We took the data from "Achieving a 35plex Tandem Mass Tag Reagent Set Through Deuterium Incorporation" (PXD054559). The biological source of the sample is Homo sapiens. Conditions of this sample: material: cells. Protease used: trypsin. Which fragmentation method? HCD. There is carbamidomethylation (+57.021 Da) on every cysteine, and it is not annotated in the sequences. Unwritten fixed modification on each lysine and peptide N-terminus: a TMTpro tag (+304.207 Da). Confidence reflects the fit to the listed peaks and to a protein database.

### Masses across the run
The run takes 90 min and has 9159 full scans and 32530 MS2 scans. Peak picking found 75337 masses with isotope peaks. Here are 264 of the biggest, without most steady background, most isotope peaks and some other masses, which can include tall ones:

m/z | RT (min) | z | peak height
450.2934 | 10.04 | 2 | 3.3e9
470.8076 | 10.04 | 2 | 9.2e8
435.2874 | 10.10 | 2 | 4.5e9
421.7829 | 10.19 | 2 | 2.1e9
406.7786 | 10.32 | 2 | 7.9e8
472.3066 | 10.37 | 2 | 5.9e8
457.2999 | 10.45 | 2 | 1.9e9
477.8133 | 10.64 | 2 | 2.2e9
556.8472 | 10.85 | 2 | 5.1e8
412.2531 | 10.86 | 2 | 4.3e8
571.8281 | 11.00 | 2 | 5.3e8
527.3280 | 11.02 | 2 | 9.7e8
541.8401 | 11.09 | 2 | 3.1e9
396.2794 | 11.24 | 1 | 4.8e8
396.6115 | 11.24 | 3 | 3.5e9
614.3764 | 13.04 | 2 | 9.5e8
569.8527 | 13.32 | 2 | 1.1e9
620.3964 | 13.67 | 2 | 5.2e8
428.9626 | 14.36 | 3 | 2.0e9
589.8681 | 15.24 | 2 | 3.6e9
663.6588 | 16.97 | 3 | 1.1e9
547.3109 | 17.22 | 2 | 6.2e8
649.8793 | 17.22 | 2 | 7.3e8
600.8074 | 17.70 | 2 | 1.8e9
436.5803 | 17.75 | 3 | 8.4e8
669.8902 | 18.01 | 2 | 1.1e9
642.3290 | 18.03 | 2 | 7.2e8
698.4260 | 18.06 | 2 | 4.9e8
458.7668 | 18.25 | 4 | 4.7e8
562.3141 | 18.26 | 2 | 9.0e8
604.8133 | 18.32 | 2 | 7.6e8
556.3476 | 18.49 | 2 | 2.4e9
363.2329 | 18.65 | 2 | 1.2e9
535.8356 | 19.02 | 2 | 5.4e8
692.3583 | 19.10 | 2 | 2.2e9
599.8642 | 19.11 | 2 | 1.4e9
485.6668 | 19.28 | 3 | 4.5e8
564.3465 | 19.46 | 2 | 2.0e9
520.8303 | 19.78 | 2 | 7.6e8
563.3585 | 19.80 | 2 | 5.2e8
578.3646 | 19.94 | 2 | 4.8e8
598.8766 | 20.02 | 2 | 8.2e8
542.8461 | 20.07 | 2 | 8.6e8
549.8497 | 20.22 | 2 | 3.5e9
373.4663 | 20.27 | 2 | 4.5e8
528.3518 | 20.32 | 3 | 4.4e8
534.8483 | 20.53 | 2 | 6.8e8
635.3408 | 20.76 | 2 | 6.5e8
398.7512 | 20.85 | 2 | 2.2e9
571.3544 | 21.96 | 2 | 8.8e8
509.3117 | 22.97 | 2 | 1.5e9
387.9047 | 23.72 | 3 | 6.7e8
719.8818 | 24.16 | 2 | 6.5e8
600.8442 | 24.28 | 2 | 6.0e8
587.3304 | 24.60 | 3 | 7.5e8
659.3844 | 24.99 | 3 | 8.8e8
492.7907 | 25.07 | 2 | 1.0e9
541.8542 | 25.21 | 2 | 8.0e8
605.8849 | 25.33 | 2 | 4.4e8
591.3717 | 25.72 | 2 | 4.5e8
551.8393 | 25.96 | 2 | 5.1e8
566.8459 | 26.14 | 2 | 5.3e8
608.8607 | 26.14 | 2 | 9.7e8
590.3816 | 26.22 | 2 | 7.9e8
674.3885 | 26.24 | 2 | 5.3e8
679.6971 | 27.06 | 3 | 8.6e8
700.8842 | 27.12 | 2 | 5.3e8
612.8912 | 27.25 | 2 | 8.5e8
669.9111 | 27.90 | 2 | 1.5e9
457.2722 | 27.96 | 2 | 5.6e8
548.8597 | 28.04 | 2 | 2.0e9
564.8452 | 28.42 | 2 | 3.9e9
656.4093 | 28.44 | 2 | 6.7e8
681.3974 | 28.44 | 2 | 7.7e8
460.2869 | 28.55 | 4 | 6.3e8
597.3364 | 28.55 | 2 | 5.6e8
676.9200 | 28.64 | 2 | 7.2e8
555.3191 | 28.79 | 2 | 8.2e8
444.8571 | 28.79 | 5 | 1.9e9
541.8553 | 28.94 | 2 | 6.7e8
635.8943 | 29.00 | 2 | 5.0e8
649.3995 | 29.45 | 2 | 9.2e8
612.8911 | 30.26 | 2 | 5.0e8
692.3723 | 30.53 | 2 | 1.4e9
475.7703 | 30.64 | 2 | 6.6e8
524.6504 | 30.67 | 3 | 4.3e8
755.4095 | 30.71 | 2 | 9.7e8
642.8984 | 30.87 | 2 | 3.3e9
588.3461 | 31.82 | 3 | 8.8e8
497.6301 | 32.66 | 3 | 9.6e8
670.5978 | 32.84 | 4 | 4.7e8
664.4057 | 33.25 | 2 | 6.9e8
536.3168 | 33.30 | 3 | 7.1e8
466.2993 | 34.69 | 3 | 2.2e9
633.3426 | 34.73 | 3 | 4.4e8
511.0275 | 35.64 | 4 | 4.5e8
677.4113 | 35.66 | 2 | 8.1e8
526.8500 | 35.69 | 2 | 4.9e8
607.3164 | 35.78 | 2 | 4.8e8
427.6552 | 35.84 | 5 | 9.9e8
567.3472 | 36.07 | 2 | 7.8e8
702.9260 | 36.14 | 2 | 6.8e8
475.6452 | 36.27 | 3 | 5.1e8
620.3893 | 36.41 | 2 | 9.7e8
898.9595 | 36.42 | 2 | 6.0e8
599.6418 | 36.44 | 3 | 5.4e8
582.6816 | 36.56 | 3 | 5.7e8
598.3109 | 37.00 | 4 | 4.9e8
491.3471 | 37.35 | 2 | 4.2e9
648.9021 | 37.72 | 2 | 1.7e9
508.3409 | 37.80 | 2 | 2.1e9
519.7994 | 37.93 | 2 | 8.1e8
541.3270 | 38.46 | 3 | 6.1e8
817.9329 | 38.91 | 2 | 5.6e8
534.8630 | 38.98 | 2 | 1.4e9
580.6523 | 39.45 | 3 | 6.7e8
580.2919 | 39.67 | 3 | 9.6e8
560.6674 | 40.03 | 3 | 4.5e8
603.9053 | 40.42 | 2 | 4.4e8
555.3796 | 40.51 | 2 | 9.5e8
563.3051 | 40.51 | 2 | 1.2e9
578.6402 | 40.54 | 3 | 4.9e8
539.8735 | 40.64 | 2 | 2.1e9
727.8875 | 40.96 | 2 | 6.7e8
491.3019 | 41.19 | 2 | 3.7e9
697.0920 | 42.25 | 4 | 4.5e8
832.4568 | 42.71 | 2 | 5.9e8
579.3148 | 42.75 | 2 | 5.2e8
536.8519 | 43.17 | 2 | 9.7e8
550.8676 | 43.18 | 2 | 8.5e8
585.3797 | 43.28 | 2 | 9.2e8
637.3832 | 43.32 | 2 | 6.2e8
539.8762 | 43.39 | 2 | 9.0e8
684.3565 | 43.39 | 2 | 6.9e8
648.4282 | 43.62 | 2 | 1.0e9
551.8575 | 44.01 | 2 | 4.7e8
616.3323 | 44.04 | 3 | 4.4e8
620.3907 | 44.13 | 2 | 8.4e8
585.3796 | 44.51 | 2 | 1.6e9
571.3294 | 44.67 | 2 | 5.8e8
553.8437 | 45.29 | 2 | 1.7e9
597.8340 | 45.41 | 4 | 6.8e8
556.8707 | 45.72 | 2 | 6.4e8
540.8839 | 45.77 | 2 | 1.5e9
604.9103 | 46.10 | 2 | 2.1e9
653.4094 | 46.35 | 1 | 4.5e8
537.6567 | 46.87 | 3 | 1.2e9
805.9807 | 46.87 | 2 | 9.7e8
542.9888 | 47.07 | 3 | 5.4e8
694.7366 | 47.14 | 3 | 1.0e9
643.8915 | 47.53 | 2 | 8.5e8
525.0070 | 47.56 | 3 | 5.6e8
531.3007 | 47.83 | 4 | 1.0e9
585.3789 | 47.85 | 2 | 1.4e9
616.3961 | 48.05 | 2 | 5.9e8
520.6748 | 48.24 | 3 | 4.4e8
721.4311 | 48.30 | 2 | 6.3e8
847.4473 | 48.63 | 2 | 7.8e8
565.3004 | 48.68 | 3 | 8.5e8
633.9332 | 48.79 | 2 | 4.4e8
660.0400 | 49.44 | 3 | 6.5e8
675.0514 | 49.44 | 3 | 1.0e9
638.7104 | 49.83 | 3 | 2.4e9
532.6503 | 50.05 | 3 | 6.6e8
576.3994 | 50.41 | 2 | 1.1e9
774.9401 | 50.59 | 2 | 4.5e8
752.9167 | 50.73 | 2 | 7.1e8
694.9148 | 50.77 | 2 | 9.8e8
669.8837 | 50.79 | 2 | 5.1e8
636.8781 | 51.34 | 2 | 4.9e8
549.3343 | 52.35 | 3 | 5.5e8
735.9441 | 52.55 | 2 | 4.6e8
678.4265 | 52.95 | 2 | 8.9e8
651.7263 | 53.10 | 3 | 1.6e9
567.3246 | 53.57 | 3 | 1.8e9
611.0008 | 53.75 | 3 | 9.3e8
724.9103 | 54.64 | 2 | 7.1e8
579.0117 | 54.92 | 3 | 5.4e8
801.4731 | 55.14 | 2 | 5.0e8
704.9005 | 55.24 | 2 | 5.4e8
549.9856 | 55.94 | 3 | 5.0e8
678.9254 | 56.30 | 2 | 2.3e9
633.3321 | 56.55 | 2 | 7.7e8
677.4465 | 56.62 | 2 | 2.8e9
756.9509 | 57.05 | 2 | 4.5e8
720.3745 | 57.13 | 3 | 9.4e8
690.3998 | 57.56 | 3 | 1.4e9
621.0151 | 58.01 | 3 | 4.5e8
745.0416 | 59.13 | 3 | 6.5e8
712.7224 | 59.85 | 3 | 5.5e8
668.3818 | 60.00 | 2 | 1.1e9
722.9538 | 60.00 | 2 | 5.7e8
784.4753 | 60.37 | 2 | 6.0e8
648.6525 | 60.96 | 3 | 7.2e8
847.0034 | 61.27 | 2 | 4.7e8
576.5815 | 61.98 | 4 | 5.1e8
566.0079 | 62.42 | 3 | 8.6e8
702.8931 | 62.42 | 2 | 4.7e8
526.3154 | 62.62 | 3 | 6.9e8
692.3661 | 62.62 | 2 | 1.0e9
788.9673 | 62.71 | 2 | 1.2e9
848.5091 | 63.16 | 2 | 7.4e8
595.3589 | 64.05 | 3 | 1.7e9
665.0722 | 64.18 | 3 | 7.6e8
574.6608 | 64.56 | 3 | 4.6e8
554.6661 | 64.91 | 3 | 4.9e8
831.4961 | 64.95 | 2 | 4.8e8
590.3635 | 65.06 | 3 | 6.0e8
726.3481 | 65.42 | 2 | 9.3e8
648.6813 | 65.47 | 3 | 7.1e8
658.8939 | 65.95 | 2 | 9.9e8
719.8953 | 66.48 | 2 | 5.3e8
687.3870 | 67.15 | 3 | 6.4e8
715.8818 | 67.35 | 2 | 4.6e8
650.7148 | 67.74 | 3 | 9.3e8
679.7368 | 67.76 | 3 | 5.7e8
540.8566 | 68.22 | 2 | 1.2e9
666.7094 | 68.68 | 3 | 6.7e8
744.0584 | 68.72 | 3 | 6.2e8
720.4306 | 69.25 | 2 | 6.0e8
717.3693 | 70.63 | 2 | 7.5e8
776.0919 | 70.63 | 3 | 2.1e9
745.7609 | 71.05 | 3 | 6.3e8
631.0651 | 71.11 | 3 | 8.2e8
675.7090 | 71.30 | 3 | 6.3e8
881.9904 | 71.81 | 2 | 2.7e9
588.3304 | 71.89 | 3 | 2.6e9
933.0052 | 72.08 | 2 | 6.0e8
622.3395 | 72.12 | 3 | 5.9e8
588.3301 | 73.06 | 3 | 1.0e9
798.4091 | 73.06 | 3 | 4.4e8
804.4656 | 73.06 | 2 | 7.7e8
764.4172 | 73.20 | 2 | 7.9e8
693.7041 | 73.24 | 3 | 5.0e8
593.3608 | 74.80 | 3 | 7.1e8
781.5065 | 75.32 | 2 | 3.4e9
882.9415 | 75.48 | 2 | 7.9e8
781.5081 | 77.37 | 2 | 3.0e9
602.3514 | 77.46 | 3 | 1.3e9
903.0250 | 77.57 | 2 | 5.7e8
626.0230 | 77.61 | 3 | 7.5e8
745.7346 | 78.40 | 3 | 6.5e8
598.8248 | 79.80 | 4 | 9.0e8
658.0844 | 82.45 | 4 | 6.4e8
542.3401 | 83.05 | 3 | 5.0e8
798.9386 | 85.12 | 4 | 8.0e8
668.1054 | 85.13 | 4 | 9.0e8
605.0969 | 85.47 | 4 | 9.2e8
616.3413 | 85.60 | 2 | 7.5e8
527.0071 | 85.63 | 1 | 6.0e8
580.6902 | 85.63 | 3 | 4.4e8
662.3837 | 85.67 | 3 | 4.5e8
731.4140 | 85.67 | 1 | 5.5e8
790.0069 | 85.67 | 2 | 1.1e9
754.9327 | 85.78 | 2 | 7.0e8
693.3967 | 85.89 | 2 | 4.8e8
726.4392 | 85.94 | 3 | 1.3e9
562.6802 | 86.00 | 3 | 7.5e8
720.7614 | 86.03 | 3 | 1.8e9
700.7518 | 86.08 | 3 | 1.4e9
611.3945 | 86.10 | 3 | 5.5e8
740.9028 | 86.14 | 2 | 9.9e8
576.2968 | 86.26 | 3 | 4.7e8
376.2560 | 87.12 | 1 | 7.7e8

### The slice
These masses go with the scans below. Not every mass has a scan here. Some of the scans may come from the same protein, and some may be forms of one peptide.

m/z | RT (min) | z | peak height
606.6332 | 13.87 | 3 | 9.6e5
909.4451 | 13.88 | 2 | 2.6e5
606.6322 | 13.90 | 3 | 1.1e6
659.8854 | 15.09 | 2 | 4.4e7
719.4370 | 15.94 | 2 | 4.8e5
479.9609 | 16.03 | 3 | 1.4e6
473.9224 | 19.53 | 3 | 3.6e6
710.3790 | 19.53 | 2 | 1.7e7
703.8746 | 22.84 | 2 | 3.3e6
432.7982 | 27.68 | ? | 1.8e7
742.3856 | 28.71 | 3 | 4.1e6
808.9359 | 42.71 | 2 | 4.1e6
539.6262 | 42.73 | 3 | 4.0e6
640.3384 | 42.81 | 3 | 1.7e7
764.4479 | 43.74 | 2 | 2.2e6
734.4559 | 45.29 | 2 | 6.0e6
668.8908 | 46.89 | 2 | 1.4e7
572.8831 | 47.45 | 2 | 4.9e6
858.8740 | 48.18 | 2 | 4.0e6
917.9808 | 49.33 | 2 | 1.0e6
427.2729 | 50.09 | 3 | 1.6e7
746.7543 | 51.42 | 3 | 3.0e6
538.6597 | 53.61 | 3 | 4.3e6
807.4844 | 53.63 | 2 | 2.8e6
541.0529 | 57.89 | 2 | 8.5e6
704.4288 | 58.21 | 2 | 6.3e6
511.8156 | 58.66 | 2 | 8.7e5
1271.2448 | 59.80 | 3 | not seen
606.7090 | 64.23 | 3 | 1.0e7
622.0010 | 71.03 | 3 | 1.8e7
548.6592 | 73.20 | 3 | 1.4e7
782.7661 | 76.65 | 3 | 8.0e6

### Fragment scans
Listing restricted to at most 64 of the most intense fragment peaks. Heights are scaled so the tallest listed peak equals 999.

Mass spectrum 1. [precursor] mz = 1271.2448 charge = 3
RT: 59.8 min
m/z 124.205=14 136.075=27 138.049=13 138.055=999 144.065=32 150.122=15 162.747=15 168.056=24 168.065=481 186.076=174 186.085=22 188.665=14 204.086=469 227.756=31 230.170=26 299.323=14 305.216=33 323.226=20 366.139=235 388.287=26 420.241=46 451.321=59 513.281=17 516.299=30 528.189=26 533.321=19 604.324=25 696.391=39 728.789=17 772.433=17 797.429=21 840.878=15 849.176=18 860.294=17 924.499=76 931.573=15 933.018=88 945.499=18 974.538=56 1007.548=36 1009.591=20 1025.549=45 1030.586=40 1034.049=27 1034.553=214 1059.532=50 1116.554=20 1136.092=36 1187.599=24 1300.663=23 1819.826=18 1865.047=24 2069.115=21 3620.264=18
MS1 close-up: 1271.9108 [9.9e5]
Peak assignments:
y1: 451.321
b1: 420.241
b2: 533.321
b3: 696.391
b4: 797.429
b6: 1059.532
b7: 1116.554
b8: 1187.599
b9: 1300.663
HexNAc fragment oxonium: 138.055
HexNAc fragment oxonium: 144.065
HexNAc-2H2O oxonium: 168.065
HexNAc-H2O oxonium: 186.076
HexNAc oxonium: 204.086
HexHexNAc oxonium: 366.139
Hex2HexNAc oxonium: 528.189
Y0^2: 933.018
Y1^2: 1034.553
Y2^2: 1136.092
Y0: 1865.047
immonium Y: 136.075
tag ion: 305.216
Matches:
#1 DIYTFDGALN(HexNAc4Hex7)K, fairly high, 90%

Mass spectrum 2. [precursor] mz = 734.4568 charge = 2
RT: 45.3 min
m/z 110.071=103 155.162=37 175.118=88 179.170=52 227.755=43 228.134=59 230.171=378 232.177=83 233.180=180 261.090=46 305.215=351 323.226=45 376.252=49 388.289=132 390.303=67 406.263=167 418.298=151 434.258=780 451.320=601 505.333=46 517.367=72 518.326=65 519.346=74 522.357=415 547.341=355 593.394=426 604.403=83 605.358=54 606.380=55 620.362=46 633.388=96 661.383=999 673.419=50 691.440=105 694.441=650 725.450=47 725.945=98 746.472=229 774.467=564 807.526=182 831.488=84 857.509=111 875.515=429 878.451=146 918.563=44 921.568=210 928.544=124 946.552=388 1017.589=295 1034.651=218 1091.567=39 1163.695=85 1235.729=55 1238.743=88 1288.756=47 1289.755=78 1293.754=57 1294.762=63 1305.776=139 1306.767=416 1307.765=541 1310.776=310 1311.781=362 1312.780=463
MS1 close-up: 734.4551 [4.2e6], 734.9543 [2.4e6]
Peak assignments:
y1: 451.320
y2: 522.357
y3: 593.394
y4: 694.441
y5: 807.526
y6: 921.568
y7: 1034.651
b1: 434.258
b2: 547.341
b3: 661.383
b4: 774.467
b5: 875.515
b6: 946.552
b7: 1017.589
y2-17: 505.333
b5-18: 857.509
b6-18: 928.544
a1: 406.263
a2: 519.346
a3: 633.388
a4: 746.472
a6: 918.563
precursor-18^2: 725.450
precursor-17^2: 725.945
internal LN: 228.134
tag ion: 305.215
Matches:
#1 ELNITAAK, high, 99%

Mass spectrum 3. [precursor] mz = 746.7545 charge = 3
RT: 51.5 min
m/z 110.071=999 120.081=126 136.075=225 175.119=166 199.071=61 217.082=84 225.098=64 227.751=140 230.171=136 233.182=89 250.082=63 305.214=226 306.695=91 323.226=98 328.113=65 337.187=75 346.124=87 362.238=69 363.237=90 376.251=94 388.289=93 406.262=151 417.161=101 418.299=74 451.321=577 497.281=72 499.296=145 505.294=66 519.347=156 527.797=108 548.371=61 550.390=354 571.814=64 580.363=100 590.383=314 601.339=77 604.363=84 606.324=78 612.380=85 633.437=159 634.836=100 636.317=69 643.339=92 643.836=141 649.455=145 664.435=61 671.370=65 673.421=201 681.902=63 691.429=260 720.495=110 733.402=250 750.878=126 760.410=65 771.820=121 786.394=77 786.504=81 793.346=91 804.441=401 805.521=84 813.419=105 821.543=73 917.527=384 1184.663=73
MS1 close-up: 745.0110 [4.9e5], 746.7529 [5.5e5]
Peak assignments:
y1: 451.321
y2: 550.390
y3: 649.455
y4: 720.495
y5: 821.543
b1: 376.251
b2: 505.294
b3: 604.363
b4: 733.402
b5: 804.441
b6: 917.527
b7^2: 527.797
b10^2: 643.339
internal HS: 225.098
immonium H: 110.071
tag ion: 305.214
b10^2 iso1: 643.836
Matches:
#1 AEVEALHSSGMTAVVK at M+1, high, 99%

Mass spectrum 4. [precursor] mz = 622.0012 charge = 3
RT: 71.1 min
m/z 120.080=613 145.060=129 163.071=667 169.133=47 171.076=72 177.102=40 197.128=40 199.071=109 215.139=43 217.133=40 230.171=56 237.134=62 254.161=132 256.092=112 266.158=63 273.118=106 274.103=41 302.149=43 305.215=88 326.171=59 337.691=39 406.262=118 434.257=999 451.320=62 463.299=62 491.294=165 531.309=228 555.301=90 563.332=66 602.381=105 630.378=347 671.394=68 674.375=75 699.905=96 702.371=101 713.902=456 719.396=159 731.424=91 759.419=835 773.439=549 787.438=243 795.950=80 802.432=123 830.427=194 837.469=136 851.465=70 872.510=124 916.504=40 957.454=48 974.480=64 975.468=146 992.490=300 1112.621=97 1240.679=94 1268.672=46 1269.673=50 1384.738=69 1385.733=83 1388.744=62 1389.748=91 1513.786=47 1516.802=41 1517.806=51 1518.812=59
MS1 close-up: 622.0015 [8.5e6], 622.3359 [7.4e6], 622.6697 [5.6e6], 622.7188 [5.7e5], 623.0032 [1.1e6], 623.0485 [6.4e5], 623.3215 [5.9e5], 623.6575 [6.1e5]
Peak assignments:
y2: 163.071
y9: 992.490
b1: 434.257
b2: 531.309
b3: 630.378
b4: 759.419
b5: 872.510
b7^2: 563.332
b10^2: 713.902
b11^2: 787.438
b12^2: 851.465
y2-18: 145.060
y3-18: 273.118
y3-17: 274.103
y9-18: 974.480
y9-17: 975.468
a1: 406.262
a3: 602.381
a4: 731.424
internal PV-28: 169.133
internal PV: 197.128
internal PR: 254.161
internal PFG: 302.149
internal PVE: 326.171
internal PRPFG: 555.301
internal PRPFGF: 702.371
immonium F: 120.080
tag ion: 305.215
Matches:
#1 EPVEIPRPFGFQSG, high, 99%

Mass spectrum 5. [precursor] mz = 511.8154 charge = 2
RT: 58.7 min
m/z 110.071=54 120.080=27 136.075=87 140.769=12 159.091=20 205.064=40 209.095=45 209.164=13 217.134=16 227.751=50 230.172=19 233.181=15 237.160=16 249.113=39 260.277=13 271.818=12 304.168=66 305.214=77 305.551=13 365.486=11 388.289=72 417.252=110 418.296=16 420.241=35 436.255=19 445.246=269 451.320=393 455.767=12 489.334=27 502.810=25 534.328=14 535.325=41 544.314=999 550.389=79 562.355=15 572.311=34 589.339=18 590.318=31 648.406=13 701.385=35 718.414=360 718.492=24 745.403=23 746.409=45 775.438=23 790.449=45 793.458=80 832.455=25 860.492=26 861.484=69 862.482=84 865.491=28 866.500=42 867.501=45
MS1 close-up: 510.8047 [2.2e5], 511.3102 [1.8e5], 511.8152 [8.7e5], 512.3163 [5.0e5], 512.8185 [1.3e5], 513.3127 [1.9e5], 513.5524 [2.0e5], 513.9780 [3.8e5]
Peak assignments: no assignments
Matches: no confident match

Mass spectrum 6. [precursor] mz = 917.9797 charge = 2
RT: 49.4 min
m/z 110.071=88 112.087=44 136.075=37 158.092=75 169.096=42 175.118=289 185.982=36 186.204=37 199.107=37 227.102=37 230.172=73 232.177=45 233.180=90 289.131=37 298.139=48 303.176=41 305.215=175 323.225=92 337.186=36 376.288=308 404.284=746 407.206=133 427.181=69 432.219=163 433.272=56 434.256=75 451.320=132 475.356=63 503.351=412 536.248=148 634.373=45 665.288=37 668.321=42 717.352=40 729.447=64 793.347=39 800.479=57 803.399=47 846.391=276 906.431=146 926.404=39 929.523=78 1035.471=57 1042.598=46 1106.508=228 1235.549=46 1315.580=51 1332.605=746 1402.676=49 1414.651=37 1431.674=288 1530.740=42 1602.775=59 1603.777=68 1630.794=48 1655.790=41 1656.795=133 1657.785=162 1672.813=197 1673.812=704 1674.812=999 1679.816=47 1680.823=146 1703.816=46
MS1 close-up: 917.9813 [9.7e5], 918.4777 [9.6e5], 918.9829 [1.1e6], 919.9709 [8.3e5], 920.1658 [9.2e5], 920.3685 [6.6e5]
Peak assignments:
y1: 175.118
y3: 407.206
y4: 536.248
y5: 665.288
y6: 793.347
y7: 906.431
y8: 1035.471
y9: 1106.508
y10: 1235.549
y11: 1332.605
y12: 1431.674
b1: 404.284
b2: 503.351
b4: 729.447
b5: 800.479
b6: 929.523
b7: 1042.598
y1-17: 158.092
y2-17: 289.131
y11-17: 1315.580
y12-17: 1414.651
a1: 376.288
a2: 475.356
internal PE-28: 199.107
internal PE: 227.102
internal PEA: 298.139
internal PEAE: 427.181
internal PEAELQ: 668.321
immonium R-17: 112.087
tag ion: 305.215
Matches:
#1 VVPEAELQEETMR, high, 99%

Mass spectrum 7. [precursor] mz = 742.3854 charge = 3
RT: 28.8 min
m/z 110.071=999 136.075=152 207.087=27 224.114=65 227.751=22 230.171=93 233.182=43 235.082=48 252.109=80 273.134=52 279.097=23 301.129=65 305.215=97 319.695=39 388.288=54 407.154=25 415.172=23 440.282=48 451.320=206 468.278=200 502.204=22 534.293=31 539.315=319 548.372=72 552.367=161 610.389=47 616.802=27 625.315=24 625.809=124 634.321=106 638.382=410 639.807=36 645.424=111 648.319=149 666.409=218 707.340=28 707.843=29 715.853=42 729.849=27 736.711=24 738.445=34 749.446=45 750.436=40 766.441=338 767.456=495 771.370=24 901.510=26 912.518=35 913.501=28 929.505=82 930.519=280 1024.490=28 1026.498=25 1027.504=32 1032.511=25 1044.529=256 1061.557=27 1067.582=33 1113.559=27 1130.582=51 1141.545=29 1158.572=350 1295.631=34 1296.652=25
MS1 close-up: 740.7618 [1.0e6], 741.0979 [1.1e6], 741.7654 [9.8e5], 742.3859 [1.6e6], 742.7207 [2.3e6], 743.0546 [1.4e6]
Peak assignments:
y1: 451.320
y2: 552.367
y3: 666.409
y4: 767.456
y5: 930.519
y6: 1067.582
y6^2: 534.293
y8: 1296.652
b1: 468.278
b2: 539.315
b3: 638.382
b4: 766.441
b5: 929.505
b6: 1044.529
b7: 1158.572
b8: 1295.631
b8^2: 648.319
b9^2: 729.849
y4-18: 749.446
y4-17: 750.436
y5-18: 912.518
y5-17: 913.501
b6-17: 1027.504
b7-17: 1141.545
b8-17^2: 639.807
b10-18^2: 771.370
a1: 440.282
a3: 610.389
a4: 738.445
a5: 901.510
a7: 1130.582
precursor-17^3: 736.711
internal NH-28: 224.114
internal NH: 252.109
internal HY-28: 273.134
internal YD: 279.097
internal HY: 301.129
internal QYD: 407.154
internal NHY: 415.172
immonium H: 110.071
immonium Y: 136.075
tag ion: 305.215
Matches:
#1 YAVQYDNHYTNTK, high, 99%

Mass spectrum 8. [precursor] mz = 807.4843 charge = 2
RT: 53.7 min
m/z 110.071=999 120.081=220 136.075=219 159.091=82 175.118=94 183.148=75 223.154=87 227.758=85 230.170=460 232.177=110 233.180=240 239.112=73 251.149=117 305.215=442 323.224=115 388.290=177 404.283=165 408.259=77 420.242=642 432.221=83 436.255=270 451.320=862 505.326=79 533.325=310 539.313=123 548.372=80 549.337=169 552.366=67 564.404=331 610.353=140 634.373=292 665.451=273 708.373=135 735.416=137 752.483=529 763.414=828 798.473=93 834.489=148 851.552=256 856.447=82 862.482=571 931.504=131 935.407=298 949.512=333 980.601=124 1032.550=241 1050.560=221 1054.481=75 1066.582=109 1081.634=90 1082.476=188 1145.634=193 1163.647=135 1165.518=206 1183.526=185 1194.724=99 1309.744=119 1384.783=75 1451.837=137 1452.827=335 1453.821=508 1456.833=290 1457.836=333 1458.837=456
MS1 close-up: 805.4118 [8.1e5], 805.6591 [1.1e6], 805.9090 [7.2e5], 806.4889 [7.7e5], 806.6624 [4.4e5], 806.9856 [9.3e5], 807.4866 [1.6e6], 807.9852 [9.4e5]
Peak assignments:
y1: 451.320
y2: 564.404
y3: 665.451
y4: 752.483
y5: 851.552
y6: 980.601
y7: 1081.634
y8: 1194.724
b1: 420.242
b2: 533.325
b3: 634.373
b4: 763.414
b5: 862.482
b6: 949.512
b7: 1050.560
b8: 1163.647
b6-18: 931.504
b7-18: 1032.550
b8-18: 1145.634
a2: 505.326
a4: 735.416
a5: 834.489
precursor-18^2: 798.473
tag ion: 305.215
Matches:
#1 DLTEVSTLK, high, 99%

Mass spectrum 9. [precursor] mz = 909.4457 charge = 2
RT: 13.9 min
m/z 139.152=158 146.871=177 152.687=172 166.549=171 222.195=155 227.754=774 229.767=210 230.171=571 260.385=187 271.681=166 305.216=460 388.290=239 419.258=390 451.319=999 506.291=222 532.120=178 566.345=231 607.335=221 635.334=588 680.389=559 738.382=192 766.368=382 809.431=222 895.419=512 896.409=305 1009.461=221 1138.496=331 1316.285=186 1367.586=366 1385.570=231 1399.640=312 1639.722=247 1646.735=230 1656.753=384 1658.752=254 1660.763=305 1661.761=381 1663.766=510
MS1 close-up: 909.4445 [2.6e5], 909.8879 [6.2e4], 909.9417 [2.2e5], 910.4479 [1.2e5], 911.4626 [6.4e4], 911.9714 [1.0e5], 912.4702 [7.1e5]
Peak assignments:
y1: 451.319
y2: 566.345
y3: 680.389
y4: 809.431
y9: 1399.640
b1: 419.258
b2: 506.291
b3: 635.334
b4: 766.368
b5: 895.419
b6: 1009.461
b7: 1138.496
b9: 1367.586
a3: 607.335
a4: 738.382
tag ion: 305.216
Matches:
#1 NSEMENENDK, high, 99%

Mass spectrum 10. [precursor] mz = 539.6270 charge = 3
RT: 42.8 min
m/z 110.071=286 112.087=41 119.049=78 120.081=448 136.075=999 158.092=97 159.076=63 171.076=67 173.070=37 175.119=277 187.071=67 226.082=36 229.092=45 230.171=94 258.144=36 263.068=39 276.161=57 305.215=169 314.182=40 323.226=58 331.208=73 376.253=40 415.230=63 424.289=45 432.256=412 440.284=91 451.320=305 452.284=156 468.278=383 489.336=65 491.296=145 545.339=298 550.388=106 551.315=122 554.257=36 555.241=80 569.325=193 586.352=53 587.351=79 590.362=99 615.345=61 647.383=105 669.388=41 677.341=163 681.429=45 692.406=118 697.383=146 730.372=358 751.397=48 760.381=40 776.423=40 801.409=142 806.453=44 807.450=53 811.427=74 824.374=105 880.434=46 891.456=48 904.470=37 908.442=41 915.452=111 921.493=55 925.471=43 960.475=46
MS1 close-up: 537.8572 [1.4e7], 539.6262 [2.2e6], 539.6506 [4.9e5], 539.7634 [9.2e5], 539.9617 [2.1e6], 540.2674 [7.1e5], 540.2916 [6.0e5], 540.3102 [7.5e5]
Peak assignments:
y1: 175.119
y3: 331.208
y4: 432.256
y5: 545.339
y6: 692.406
y7: 806.453
b1: 468.278
b2: 569.325
b3: 697.383
b4: 811.427
b5: 925.471
y1-17: 158.092
y3-17: 314.182
y4-17: 415.230
b2-18: 551.315
b5-17: 908.442
a1: 440.284
a3: 669.388
internal TG: 159.076
internal NN: 229.092
internal TGV: 258.144
immonium R-17: 112.087
immonium F: 120.081
immonium Y: 136.075
tag ion: 305.215
Matches:
#1 YTQNNFITGVR, high, 99%

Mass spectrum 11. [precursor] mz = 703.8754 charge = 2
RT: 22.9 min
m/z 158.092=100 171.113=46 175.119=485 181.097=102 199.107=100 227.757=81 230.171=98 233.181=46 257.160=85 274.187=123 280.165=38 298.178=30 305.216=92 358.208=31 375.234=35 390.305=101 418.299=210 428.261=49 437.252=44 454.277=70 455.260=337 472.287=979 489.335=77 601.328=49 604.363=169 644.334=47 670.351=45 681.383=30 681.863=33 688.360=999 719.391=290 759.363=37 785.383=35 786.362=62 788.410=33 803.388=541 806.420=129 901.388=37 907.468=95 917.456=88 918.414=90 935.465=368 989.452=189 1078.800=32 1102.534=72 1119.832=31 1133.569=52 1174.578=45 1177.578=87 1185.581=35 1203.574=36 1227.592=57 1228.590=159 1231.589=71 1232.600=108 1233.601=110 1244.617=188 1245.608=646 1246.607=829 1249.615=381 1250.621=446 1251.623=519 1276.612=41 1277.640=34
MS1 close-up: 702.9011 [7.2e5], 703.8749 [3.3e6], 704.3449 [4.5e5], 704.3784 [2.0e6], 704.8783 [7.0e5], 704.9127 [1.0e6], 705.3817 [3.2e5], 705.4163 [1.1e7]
Peak assignments:
y1: 175.119
y2: 274.187
y3: 375.234
y4: 472.287
y5: 601.328
y6: 688.360
y7: 803.388
y8: 918.414
y9: 989.452
b1: 418.299
b2: 489.335
b3: 604.363
b4: 719.391
b5: 806.420
b6: 935.465
b8: 1133.569
y1-17: 158.092
y2-17: 257.160
y3-17: 358.208
y4-18: 454.277
y4-17: 455.260
y6-18: 670.351
y7-18: 785.383
y7-17: 786.362
y8-17: 901.388
b5-18: 788.410
b6-18: 917.456
a1: 390.305
a6: 907.468
internal PT-28: 171.113
internal PT-18: 181.097
internal PT: 199.107
internal PTV-18: 280.165
internal PTV: 298.178
tag ion: 305.216
Matches:
#1 LADDSEPTVR, high, 99%

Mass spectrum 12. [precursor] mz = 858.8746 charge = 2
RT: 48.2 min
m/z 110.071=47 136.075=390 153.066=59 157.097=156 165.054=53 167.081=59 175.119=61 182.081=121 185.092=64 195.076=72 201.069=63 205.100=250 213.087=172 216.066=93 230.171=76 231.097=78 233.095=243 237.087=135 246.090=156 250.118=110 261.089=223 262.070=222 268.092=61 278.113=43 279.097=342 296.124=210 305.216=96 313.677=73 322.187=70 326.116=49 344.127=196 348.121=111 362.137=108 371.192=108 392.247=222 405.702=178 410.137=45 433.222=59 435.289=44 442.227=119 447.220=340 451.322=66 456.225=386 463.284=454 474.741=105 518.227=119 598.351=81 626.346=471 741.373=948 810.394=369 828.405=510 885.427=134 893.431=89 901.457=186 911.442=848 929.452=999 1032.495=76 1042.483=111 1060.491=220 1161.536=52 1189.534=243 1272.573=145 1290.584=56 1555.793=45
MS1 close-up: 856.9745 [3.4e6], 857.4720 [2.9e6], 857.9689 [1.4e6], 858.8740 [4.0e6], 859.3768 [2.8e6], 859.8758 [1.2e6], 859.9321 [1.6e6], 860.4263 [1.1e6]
Peak assignments:
y1: 182.081
y2: 296.124
b1: 392.247
b2: 463.284
b3: 626.346
b4: 741.373
b5: 828.405
b6: 929.452
b7: 1060.491
b8: 1189.534
b9: 1290.584
y2-18: 278.113
y2-17: 279.097
y3-17: 410.137
b5-18: 810.394
b6-18: 911.442
b7-18: 1042.483
b9-18: 1272.573
a2: 435.289
a3: 598.351
a6: 901.457
a7: 1032.495
a8: 1161.536
internal TM-28: 205.100
internal ET-18: 213.087
internal ET: 231.097
internal TM: 233.095
internal MN: 246.090
internal ME: 261.089
internal TME-18: 344.127
internal TME: 362.137
immonium Y: 136.075
tag ion: 305.216
Matches:
#1 SAYDSTMETMNY, high, 99%

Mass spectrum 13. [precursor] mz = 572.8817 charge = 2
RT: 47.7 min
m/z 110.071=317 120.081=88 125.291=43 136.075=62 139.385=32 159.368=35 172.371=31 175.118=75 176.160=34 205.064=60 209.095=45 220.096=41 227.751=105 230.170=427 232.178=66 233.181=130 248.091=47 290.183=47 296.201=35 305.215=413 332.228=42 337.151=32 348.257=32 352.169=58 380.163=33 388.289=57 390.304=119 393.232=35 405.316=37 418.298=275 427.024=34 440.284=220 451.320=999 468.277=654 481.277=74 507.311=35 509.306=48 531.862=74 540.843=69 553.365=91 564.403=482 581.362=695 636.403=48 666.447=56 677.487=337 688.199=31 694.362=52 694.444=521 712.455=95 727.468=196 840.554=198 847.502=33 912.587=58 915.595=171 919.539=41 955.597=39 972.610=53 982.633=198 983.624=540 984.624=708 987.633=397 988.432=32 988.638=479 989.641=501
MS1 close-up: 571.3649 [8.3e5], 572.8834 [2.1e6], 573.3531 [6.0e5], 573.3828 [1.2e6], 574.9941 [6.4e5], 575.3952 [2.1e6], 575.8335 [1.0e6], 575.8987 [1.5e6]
Peak assignments: no assignments
Matches: no peptide assigned

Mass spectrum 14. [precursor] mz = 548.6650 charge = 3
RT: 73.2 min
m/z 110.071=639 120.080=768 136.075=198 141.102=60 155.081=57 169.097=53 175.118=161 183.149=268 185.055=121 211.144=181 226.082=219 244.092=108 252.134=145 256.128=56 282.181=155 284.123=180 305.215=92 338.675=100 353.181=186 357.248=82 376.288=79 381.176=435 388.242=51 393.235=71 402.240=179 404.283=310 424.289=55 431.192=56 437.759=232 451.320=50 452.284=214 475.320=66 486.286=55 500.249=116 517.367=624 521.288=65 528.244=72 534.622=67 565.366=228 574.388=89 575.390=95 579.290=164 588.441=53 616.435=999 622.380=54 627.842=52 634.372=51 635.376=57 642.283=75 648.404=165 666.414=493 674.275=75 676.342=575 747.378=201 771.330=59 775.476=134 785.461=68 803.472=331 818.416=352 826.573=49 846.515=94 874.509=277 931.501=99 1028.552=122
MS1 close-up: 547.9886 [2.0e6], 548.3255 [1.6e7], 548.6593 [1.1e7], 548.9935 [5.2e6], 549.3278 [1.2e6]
Peak assignments:
y1: 175.118
y5: 579.290
y6: 676.342
y6^2: 338.675
y7: 747.378
y8: 818.416
y9: 931.501
y10: 1028.552
b1: 404.283
b2: 517.367
b3: 616.435
b5: 826.573
a1: 376.288
a3: 588.441
internal APS: 256.128
internal PLA: 282.181
tag ion: 305.215
Matches:
#1 VLVPLAAPSMSVR, high, 99%

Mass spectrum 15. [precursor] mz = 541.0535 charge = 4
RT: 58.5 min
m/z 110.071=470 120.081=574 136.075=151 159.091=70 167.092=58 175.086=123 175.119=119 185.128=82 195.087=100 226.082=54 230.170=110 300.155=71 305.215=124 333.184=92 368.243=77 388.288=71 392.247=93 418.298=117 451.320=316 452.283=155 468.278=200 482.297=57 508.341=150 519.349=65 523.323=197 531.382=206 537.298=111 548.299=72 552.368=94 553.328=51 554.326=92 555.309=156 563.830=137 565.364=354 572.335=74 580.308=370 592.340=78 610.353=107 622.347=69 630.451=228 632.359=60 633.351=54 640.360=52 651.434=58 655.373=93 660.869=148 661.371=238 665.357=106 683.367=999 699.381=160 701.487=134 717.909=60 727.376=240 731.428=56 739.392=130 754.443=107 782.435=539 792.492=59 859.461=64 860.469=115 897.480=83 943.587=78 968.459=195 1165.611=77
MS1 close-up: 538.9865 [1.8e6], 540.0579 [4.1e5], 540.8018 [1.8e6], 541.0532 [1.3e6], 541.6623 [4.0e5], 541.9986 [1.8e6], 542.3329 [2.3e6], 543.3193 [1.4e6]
Peak assignments:
y1: 175.119
y3^2: 368.243
y5^2: 482.297
y6^2: 563.830
y7^2: 632.359
y8^2: 660.869
b1: 392.247
b3: 580.308
b4: 727.376
b6: 897.480
y10-17^2: 782.435
a4: 699.381
immonium H: 110.071
immonium F: 120.081
immonium Y: 136.075
tag ion: 305.215
y8^2 iso1: 661.371
Matches:
#1 SMGFIGHYLDQKR at M+1, high, 99%

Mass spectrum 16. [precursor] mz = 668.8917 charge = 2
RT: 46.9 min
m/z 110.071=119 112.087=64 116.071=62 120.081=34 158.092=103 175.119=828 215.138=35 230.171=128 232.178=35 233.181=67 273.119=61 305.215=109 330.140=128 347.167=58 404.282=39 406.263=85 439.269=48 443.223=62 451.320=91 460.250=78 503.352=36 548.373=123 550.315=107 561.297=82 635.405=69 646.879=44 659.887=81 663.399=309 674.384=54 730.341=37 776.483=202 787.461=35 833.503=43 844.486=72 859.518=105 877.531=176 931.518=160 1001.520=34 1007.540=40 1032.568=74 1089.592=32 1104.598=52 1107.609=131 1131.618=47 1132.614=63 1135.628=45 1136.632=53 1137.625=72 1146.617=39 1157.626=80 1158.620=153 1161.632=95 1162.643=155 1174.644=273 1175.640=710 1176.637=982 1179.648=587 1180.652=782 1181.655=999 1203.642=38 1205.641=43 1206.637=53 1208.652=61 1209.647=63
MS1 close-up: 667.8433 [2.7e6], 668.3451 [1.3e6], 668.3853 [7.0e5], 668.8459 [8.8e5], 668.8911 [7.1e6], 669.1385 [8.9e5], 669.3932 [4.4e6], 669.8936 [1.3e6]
Peak assignments:
y1: 175.119
y3: 347.167
y4: 460.250
y5: 561.297
y6: 674.384
y7: 787.461
y8: 844.486
y9: 931.518
b1: 406.263
b3: 550.315
b4: 663.399
b5: 776.483
b6: 877.531
y1-17: 158.092
y2-17: 273.119
y3-17: 330.140
y4-17: 443.223
b6-18: 859.518
a4: 635.405
precursor-18^2: 659.887
immonium R-17: 112.087
tag ion: 305.215
Matches:
#1 TSGLLTIGDR, high, 99%

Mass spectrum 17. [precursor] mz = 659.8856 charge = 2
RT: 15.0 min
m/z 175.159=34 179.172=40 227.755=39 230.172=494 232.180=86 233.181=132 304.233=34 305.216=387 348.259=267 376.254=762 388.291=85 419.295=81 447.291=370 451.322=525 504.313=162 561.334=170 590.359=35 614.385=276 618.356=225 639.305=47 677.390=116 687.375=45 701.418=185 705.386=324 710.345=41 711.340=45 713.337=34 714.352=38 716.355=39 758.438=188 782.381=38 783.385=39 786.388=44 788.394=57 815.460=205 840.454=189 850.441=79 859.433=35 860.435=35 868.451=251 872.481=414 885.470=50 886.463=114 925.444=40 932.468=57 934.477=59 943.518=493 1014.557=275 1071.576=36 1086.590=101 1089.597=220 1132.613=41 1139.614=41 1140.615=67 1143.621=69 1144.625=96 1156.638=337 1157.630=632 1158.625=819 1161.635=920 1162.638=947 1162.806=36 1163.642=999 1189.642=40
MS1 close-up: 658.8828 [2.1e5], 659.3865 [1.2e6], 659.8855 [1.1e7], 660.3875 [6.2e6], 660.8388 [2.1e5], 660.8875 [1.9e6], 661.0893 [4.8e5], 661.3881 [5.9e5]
Peak assignments:
y1: 451.322
y2: 614.385
y3: 701.418
y4: 758.438
y5: 815.460
y6: 872.481
y7: 943.518
b1: 376.254
b2: 447.291
b3: 504.313
b4: 561.334
b5: 618.356
b6: 705.386
b7: 868.451
b6-18: 687.375
b7-18: 850.441
a1: 348.259
a2: 419.295
a5: 590.359
a6: 677.390
a7: 840.454
tag ion: 305.216
Matches:
#1 AAGGGSYK, high, 99%

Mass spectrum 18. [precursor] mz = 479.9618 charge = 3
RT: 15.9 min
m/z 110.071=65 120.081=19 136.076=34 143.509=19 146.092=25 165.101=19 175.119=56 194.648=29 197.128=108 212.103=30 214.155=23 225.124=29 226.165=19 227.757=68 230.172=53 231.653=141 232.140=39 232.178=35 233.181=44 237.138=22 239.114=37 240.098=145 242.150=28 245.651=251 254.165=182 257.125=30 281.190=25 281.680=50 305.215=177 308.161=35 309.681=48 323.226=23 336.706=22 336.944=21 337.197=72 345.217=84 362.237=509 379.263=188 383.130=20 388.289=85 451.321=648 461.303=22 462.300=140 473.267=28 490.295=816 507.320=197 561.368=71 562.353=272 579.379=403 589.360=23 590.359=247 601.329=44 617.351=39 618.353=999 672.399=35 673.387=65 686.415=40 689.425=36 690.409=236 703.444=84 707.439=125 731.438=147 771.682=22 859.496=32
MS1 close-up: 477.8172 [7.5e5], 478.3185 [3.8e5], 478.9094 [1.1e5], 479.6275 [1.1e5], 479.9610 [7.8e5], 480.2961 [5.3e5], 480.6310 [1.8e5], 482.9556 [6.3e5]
Peak assignments:
y1: 451.321
y1^2: 226.165
y2: 579.379
y3: 707.439
b1: 362.237
b2: 490.295
b3: 618.353
b4: 731.438
b5: 859.496
y2-18: 561.368
y2-17: 562.353
y2-17^2: 281.680
y3-18: 689.425
y3-17: 690.409
b2-17: 473.267
b3-17: 601.329
a2: 462.300
a3: 590.359
a4: 703.444
internal QL-28: 214.155
internal QL: 242.150
internal QQ: 257.125
tag ion: 305.215
Matches:
#1 GQQLQQK, high, 99%

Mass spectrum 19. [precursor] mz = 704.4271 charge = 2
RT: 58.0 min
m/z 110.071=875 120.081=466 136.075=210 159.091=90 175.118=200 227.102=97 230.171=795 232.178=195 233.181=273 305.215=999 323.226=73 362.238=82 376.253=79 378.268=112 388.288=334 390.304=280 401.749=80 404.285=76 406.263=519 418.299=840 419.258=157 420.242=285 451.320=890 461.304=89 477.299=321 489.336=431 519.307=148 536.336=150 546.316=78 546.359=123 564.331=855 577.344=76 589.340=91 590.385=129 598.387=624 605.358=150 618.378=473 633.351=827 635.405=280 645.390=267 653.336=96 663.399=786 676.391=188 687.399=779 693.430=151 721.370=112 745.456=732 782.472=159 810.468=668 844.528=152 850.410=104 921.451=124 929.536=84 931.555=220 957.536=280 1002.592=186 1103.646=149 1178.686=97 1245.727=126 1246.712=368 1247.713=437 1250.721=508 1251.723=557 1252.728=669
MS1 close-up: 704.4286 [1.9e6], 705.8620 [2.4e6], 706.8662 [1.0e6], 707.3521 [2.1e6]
Peak assignments:
y1: 451.320
y2: 598.387
y3: 745.456
y4: 844.528
y5: 931.555
y6: 1002.592
b1: 406.263
b2: 477.299
b3: 564.331
b4: 663.399
b5: 810.468
b6: 957.536
b3-18: 546.316
b4-18: 645.390
a1: 378.268
a3: 536.336
a4: 635.405
a5: 782.472
a6: 929.536
immonium F: 120.081
tag ion: 305.215
Matches:
#1 TASVFFK, high, 99%

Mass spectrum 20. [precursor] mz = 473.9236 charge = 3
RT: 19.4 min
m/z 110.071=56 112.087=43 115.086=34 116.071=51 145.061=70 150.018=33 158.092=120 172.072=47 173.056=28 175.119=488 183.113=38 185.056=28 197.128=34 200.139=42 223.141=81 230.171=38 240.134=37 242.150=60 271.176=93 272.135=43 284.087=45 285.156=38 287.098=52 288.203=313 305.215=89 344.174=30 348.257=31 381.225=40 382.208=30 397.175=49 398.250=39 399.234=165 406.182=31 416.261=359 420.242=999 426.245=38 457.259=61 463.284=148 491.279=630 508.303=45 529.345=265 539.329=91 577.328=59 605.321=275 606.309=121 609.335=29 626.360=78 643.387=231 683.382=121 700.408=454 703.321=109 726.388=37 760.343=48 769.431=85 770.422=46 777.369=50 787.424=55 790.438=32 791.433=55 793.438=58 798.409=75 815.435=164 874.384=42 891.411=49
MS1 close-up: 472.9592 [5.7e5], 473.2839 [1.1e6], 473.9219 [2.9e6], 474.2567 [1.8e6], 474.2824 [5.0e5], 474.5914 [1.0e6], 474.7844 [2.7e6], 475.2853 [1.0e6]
Peak assignments:
y1: 175.119
y2: 288.203
y3: 416.261
y4: 529.345
y5: 643.387
y6: 700.408
y7: 815.435
b1: 420.242
b2: 491.279
b3: 605.321
b5: 777.369
b6: 891.411
y1-17: 158.092
y2-17: 271.176
y3-18: 398.250
y3-17: 399.234
y5-17: 626.360
y6-17: 683.382
y7-17: 798.409
b4-17: 703.321
b5-17: 760.343
b6-17: 874.384
a2: 463.284
a3: 577.328
internal N(deam)G-28: 145.061
internal GN: 172.072
internal N(deam)G: 173.056
internal LQ: 242.150
internal GNL: 285.156
internal NN(deam)G: 287.098
immonium R-17: 112.087
tag ion: 305.215
Matches:
#1 DANN(deam)GNLQLR, high, 99%

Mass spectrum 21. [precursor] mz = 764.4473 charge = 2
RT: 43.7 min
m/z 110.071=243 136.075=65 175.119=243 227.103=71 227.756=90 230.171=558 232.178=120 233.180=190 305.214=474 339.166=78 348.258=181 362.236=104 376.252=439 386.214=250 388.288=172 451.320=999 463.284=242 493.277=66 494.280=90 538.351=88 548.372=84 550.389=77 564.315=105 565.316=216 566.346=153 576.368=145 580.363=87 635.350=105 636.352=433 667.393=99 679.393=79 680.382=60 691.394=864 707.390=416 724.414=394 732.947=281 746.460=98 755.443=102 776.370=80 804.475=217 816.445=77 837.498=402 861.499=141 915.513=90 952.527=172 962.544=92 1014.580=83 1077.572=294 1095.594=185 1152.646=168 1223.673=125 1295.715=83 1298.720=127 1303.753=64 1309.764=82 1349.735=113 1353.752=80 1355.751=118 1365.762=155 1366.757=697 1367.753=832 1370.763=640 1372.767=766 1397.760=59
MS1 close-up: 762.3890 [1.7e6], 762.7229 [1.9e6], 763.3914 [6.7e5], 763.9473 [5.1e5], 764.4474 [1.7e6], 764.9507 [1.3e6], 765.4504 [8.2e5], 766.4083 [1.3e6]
Peak assignments:
y1: 451.320
y2: 566.346
y3: 667.393
y4: 724.414
y5: 837.498
y6: 952.527
y8: 1152.646
b1: 376.252
b2: 463.284
b3: 576.368
b4: 691.394
b5: 804.475
b6: 861.499
b7: 962.544
b8: 1077.572
y4-17: 707.390
a1: 348.258
a3: 548.372
precursor-18^2: 755.443
tag ion: 305.214
Matches:
#1 ASLDLGTDK, high, 99%

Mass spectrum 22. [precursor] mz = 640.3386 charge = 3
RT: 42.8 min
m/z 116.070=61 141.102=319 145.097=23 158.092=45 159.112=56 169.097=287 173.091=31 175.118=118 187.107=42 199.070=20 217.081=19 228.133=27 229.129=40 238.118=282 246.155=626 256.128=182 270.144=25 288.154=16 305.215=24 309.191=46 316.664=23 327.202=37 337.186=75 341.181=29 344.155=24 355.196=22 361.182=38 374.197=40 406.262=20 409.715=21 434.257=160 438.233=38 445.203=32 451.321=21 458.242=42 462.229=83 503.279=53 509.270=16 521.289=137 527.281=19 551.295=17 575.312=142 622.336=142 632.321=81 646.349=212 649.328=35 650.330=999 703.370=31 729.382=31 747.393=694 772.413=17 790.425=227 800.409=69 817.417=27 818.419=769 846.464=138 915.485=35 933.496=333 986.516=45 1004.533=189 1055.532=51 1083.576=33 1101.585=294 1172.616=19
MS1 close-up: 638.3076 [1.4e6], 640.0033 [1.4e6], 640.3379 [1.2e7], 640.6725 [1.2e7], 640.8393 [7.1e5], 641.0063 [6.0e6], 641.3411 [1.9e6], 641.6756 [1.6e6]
Peak assignments:
y1: 175.118
y2: 246.155
y3: 361.182
y4: 462.229
y5: 575.312
y6: 646.349
y8: 846.464
y9: 933.496
y10: 1004.533
y11: 1101.585
y11^2: 551.295
b1: 434.257
b2: 521.289
b3: 650.330
b5: 818.419
b7: 986.516
b9: 1172.616
y1-17: 158.092
y2-17: 229.129
y3-17: 344.155
y4-17: 445.203
y9-18^2: 458.242
y11-18: 1083.576
b2-18: 503.279
b3-18: 632.321
b5-18: 800.409
b8-18: 1055.532
a1: 406.262
a3: 622.336
a5: 790.425
internal PA-28: 141.102
internal TA-28: 145.097
internal SV-28: 159.112
internal PA: 169.097
internal TA: 173.091
internal SV: 187.107
internal SE-18: 199.070
internal SE: 217.081
internal PAS-18: 238.118
internal PAS: 256.128
internal SVT-18: 270.144
internal SVT: 288.154
internal PAPA: 337.186
internal PASV: 355.196
internal PASVTA: 527.281
tag ion: 305.215
Matches:
#1 ESEPAPASVTALTDAR, high, 99%

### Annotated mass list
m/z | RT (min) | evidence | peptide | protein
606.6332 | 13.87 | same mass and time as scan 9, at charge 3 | NSEMENENDK | APPL2
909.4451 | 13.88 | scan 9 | NSEMENENDK | APPL2
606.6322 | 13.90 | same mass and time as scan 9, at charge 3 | NSEMENENDK | APPL2
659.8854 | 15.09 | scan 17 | AAGGGSYK | DDX1
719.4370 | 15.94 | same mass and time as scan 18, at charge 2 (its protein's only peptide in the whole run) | GQQLQQK | SCRN2 (rests on one peptide)
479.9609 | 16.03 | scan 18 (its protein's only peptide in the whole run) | GQQLQQK | SCRN2 (rests on one peptide)
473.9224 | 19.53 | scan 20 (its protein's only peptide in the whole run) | DANN(deam)GNLQLR | SSB (rests on one peptide)
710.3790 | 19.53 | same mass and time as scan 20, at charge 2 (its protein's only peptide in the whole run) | DANN(deam)GNLQLR | SSB (rests on one peptide)
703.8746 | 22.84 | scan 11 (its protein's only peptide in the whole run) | LADDSEPTVR | PPP4R1 (rests on one peptide)
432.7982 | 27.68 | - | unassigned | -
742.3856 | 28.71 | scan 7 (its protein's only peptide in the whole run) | YAVQYDNHYTNTK | DUS2 (rests on one peptide)
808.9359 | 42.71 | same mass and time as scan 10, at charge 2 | YTQNNFITGVR | SLC30A9
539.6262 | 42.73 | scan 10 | YTQNNFITGVR | SLC30A9
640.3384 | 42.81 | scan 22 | ESEPAPASVTALTDAR | HSF1
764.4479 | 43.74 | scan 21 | ASLDLGTDK | DDX1
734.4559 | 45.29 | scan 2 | ELNITAAK | RPS7
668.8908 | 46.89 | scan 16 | TSGLLTIGDR | ACLY
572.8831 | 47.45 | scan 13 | unassigned | -
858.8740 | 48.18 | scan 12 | SAYDSTMETMNY | ACLY
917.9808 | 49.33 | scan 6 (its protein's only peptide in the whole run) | VVPEAELQEETMR | ECHDC3 (rests on one peptide)
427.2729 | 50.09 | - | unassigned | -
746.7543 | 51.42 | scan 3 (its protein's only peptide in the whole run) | AEVEALHSSGMTAVVK at M+1 | TDRD3 (rests on one peptide)
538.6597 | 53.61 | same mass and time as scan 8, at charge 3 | DLTEVSTLK | APPL2
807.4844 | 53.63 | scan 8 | DLTEVSTLK | APPL2
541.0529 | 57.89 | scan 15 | SMGFIGHYLDQKR at M+1 | ACLY
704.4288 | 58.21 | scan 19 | TASVFFK | SLC30A9
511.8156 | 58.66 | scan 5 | unassigned | -
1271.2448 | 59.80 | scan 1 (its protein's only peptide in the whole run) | DIYTFDGALN(HexNAc4Hex7)K | CD47 (rests on one peptide)
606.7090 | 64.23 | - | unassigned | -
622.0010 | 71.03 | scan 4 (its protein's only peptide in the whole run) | EPVEIPRPFGFQSG | TSPYL1 (rests on one peptide)
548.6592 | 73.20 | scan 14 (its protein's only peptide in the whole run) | VLVPLAAPSMSVR | CIC (rests on one peptide)
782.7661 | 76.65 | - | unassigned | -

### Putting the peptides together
- Scans 8 and 9: 2 peptides of DCC-interacting protein 13-beta (APPL2, Q8NEU8). These scans cover residues 122-130 and 419-428 of its 664 residues.
- Scans 10 and 19: 2 peptides of Proton-coupled zinc antiporter SLC30A9, mitochondrial (SLC30A9, Q6PML9). These scans cover residues 125-135 and 228-234 of its 568 residues.
- Scans 12, 15 and 16: 3 peptides of ATP-citrate synthase (ACLY, P53396). These scans cover residues 577-588, 925-934 and 1066-1078 of its 1101 residues.
- Scans 17 and 21: 2 peptides of ATP-dependent RNA helicase DDX1 (DDX1, Q92499). These scans cover residues 154-162 and 695-702 of its 740 residues.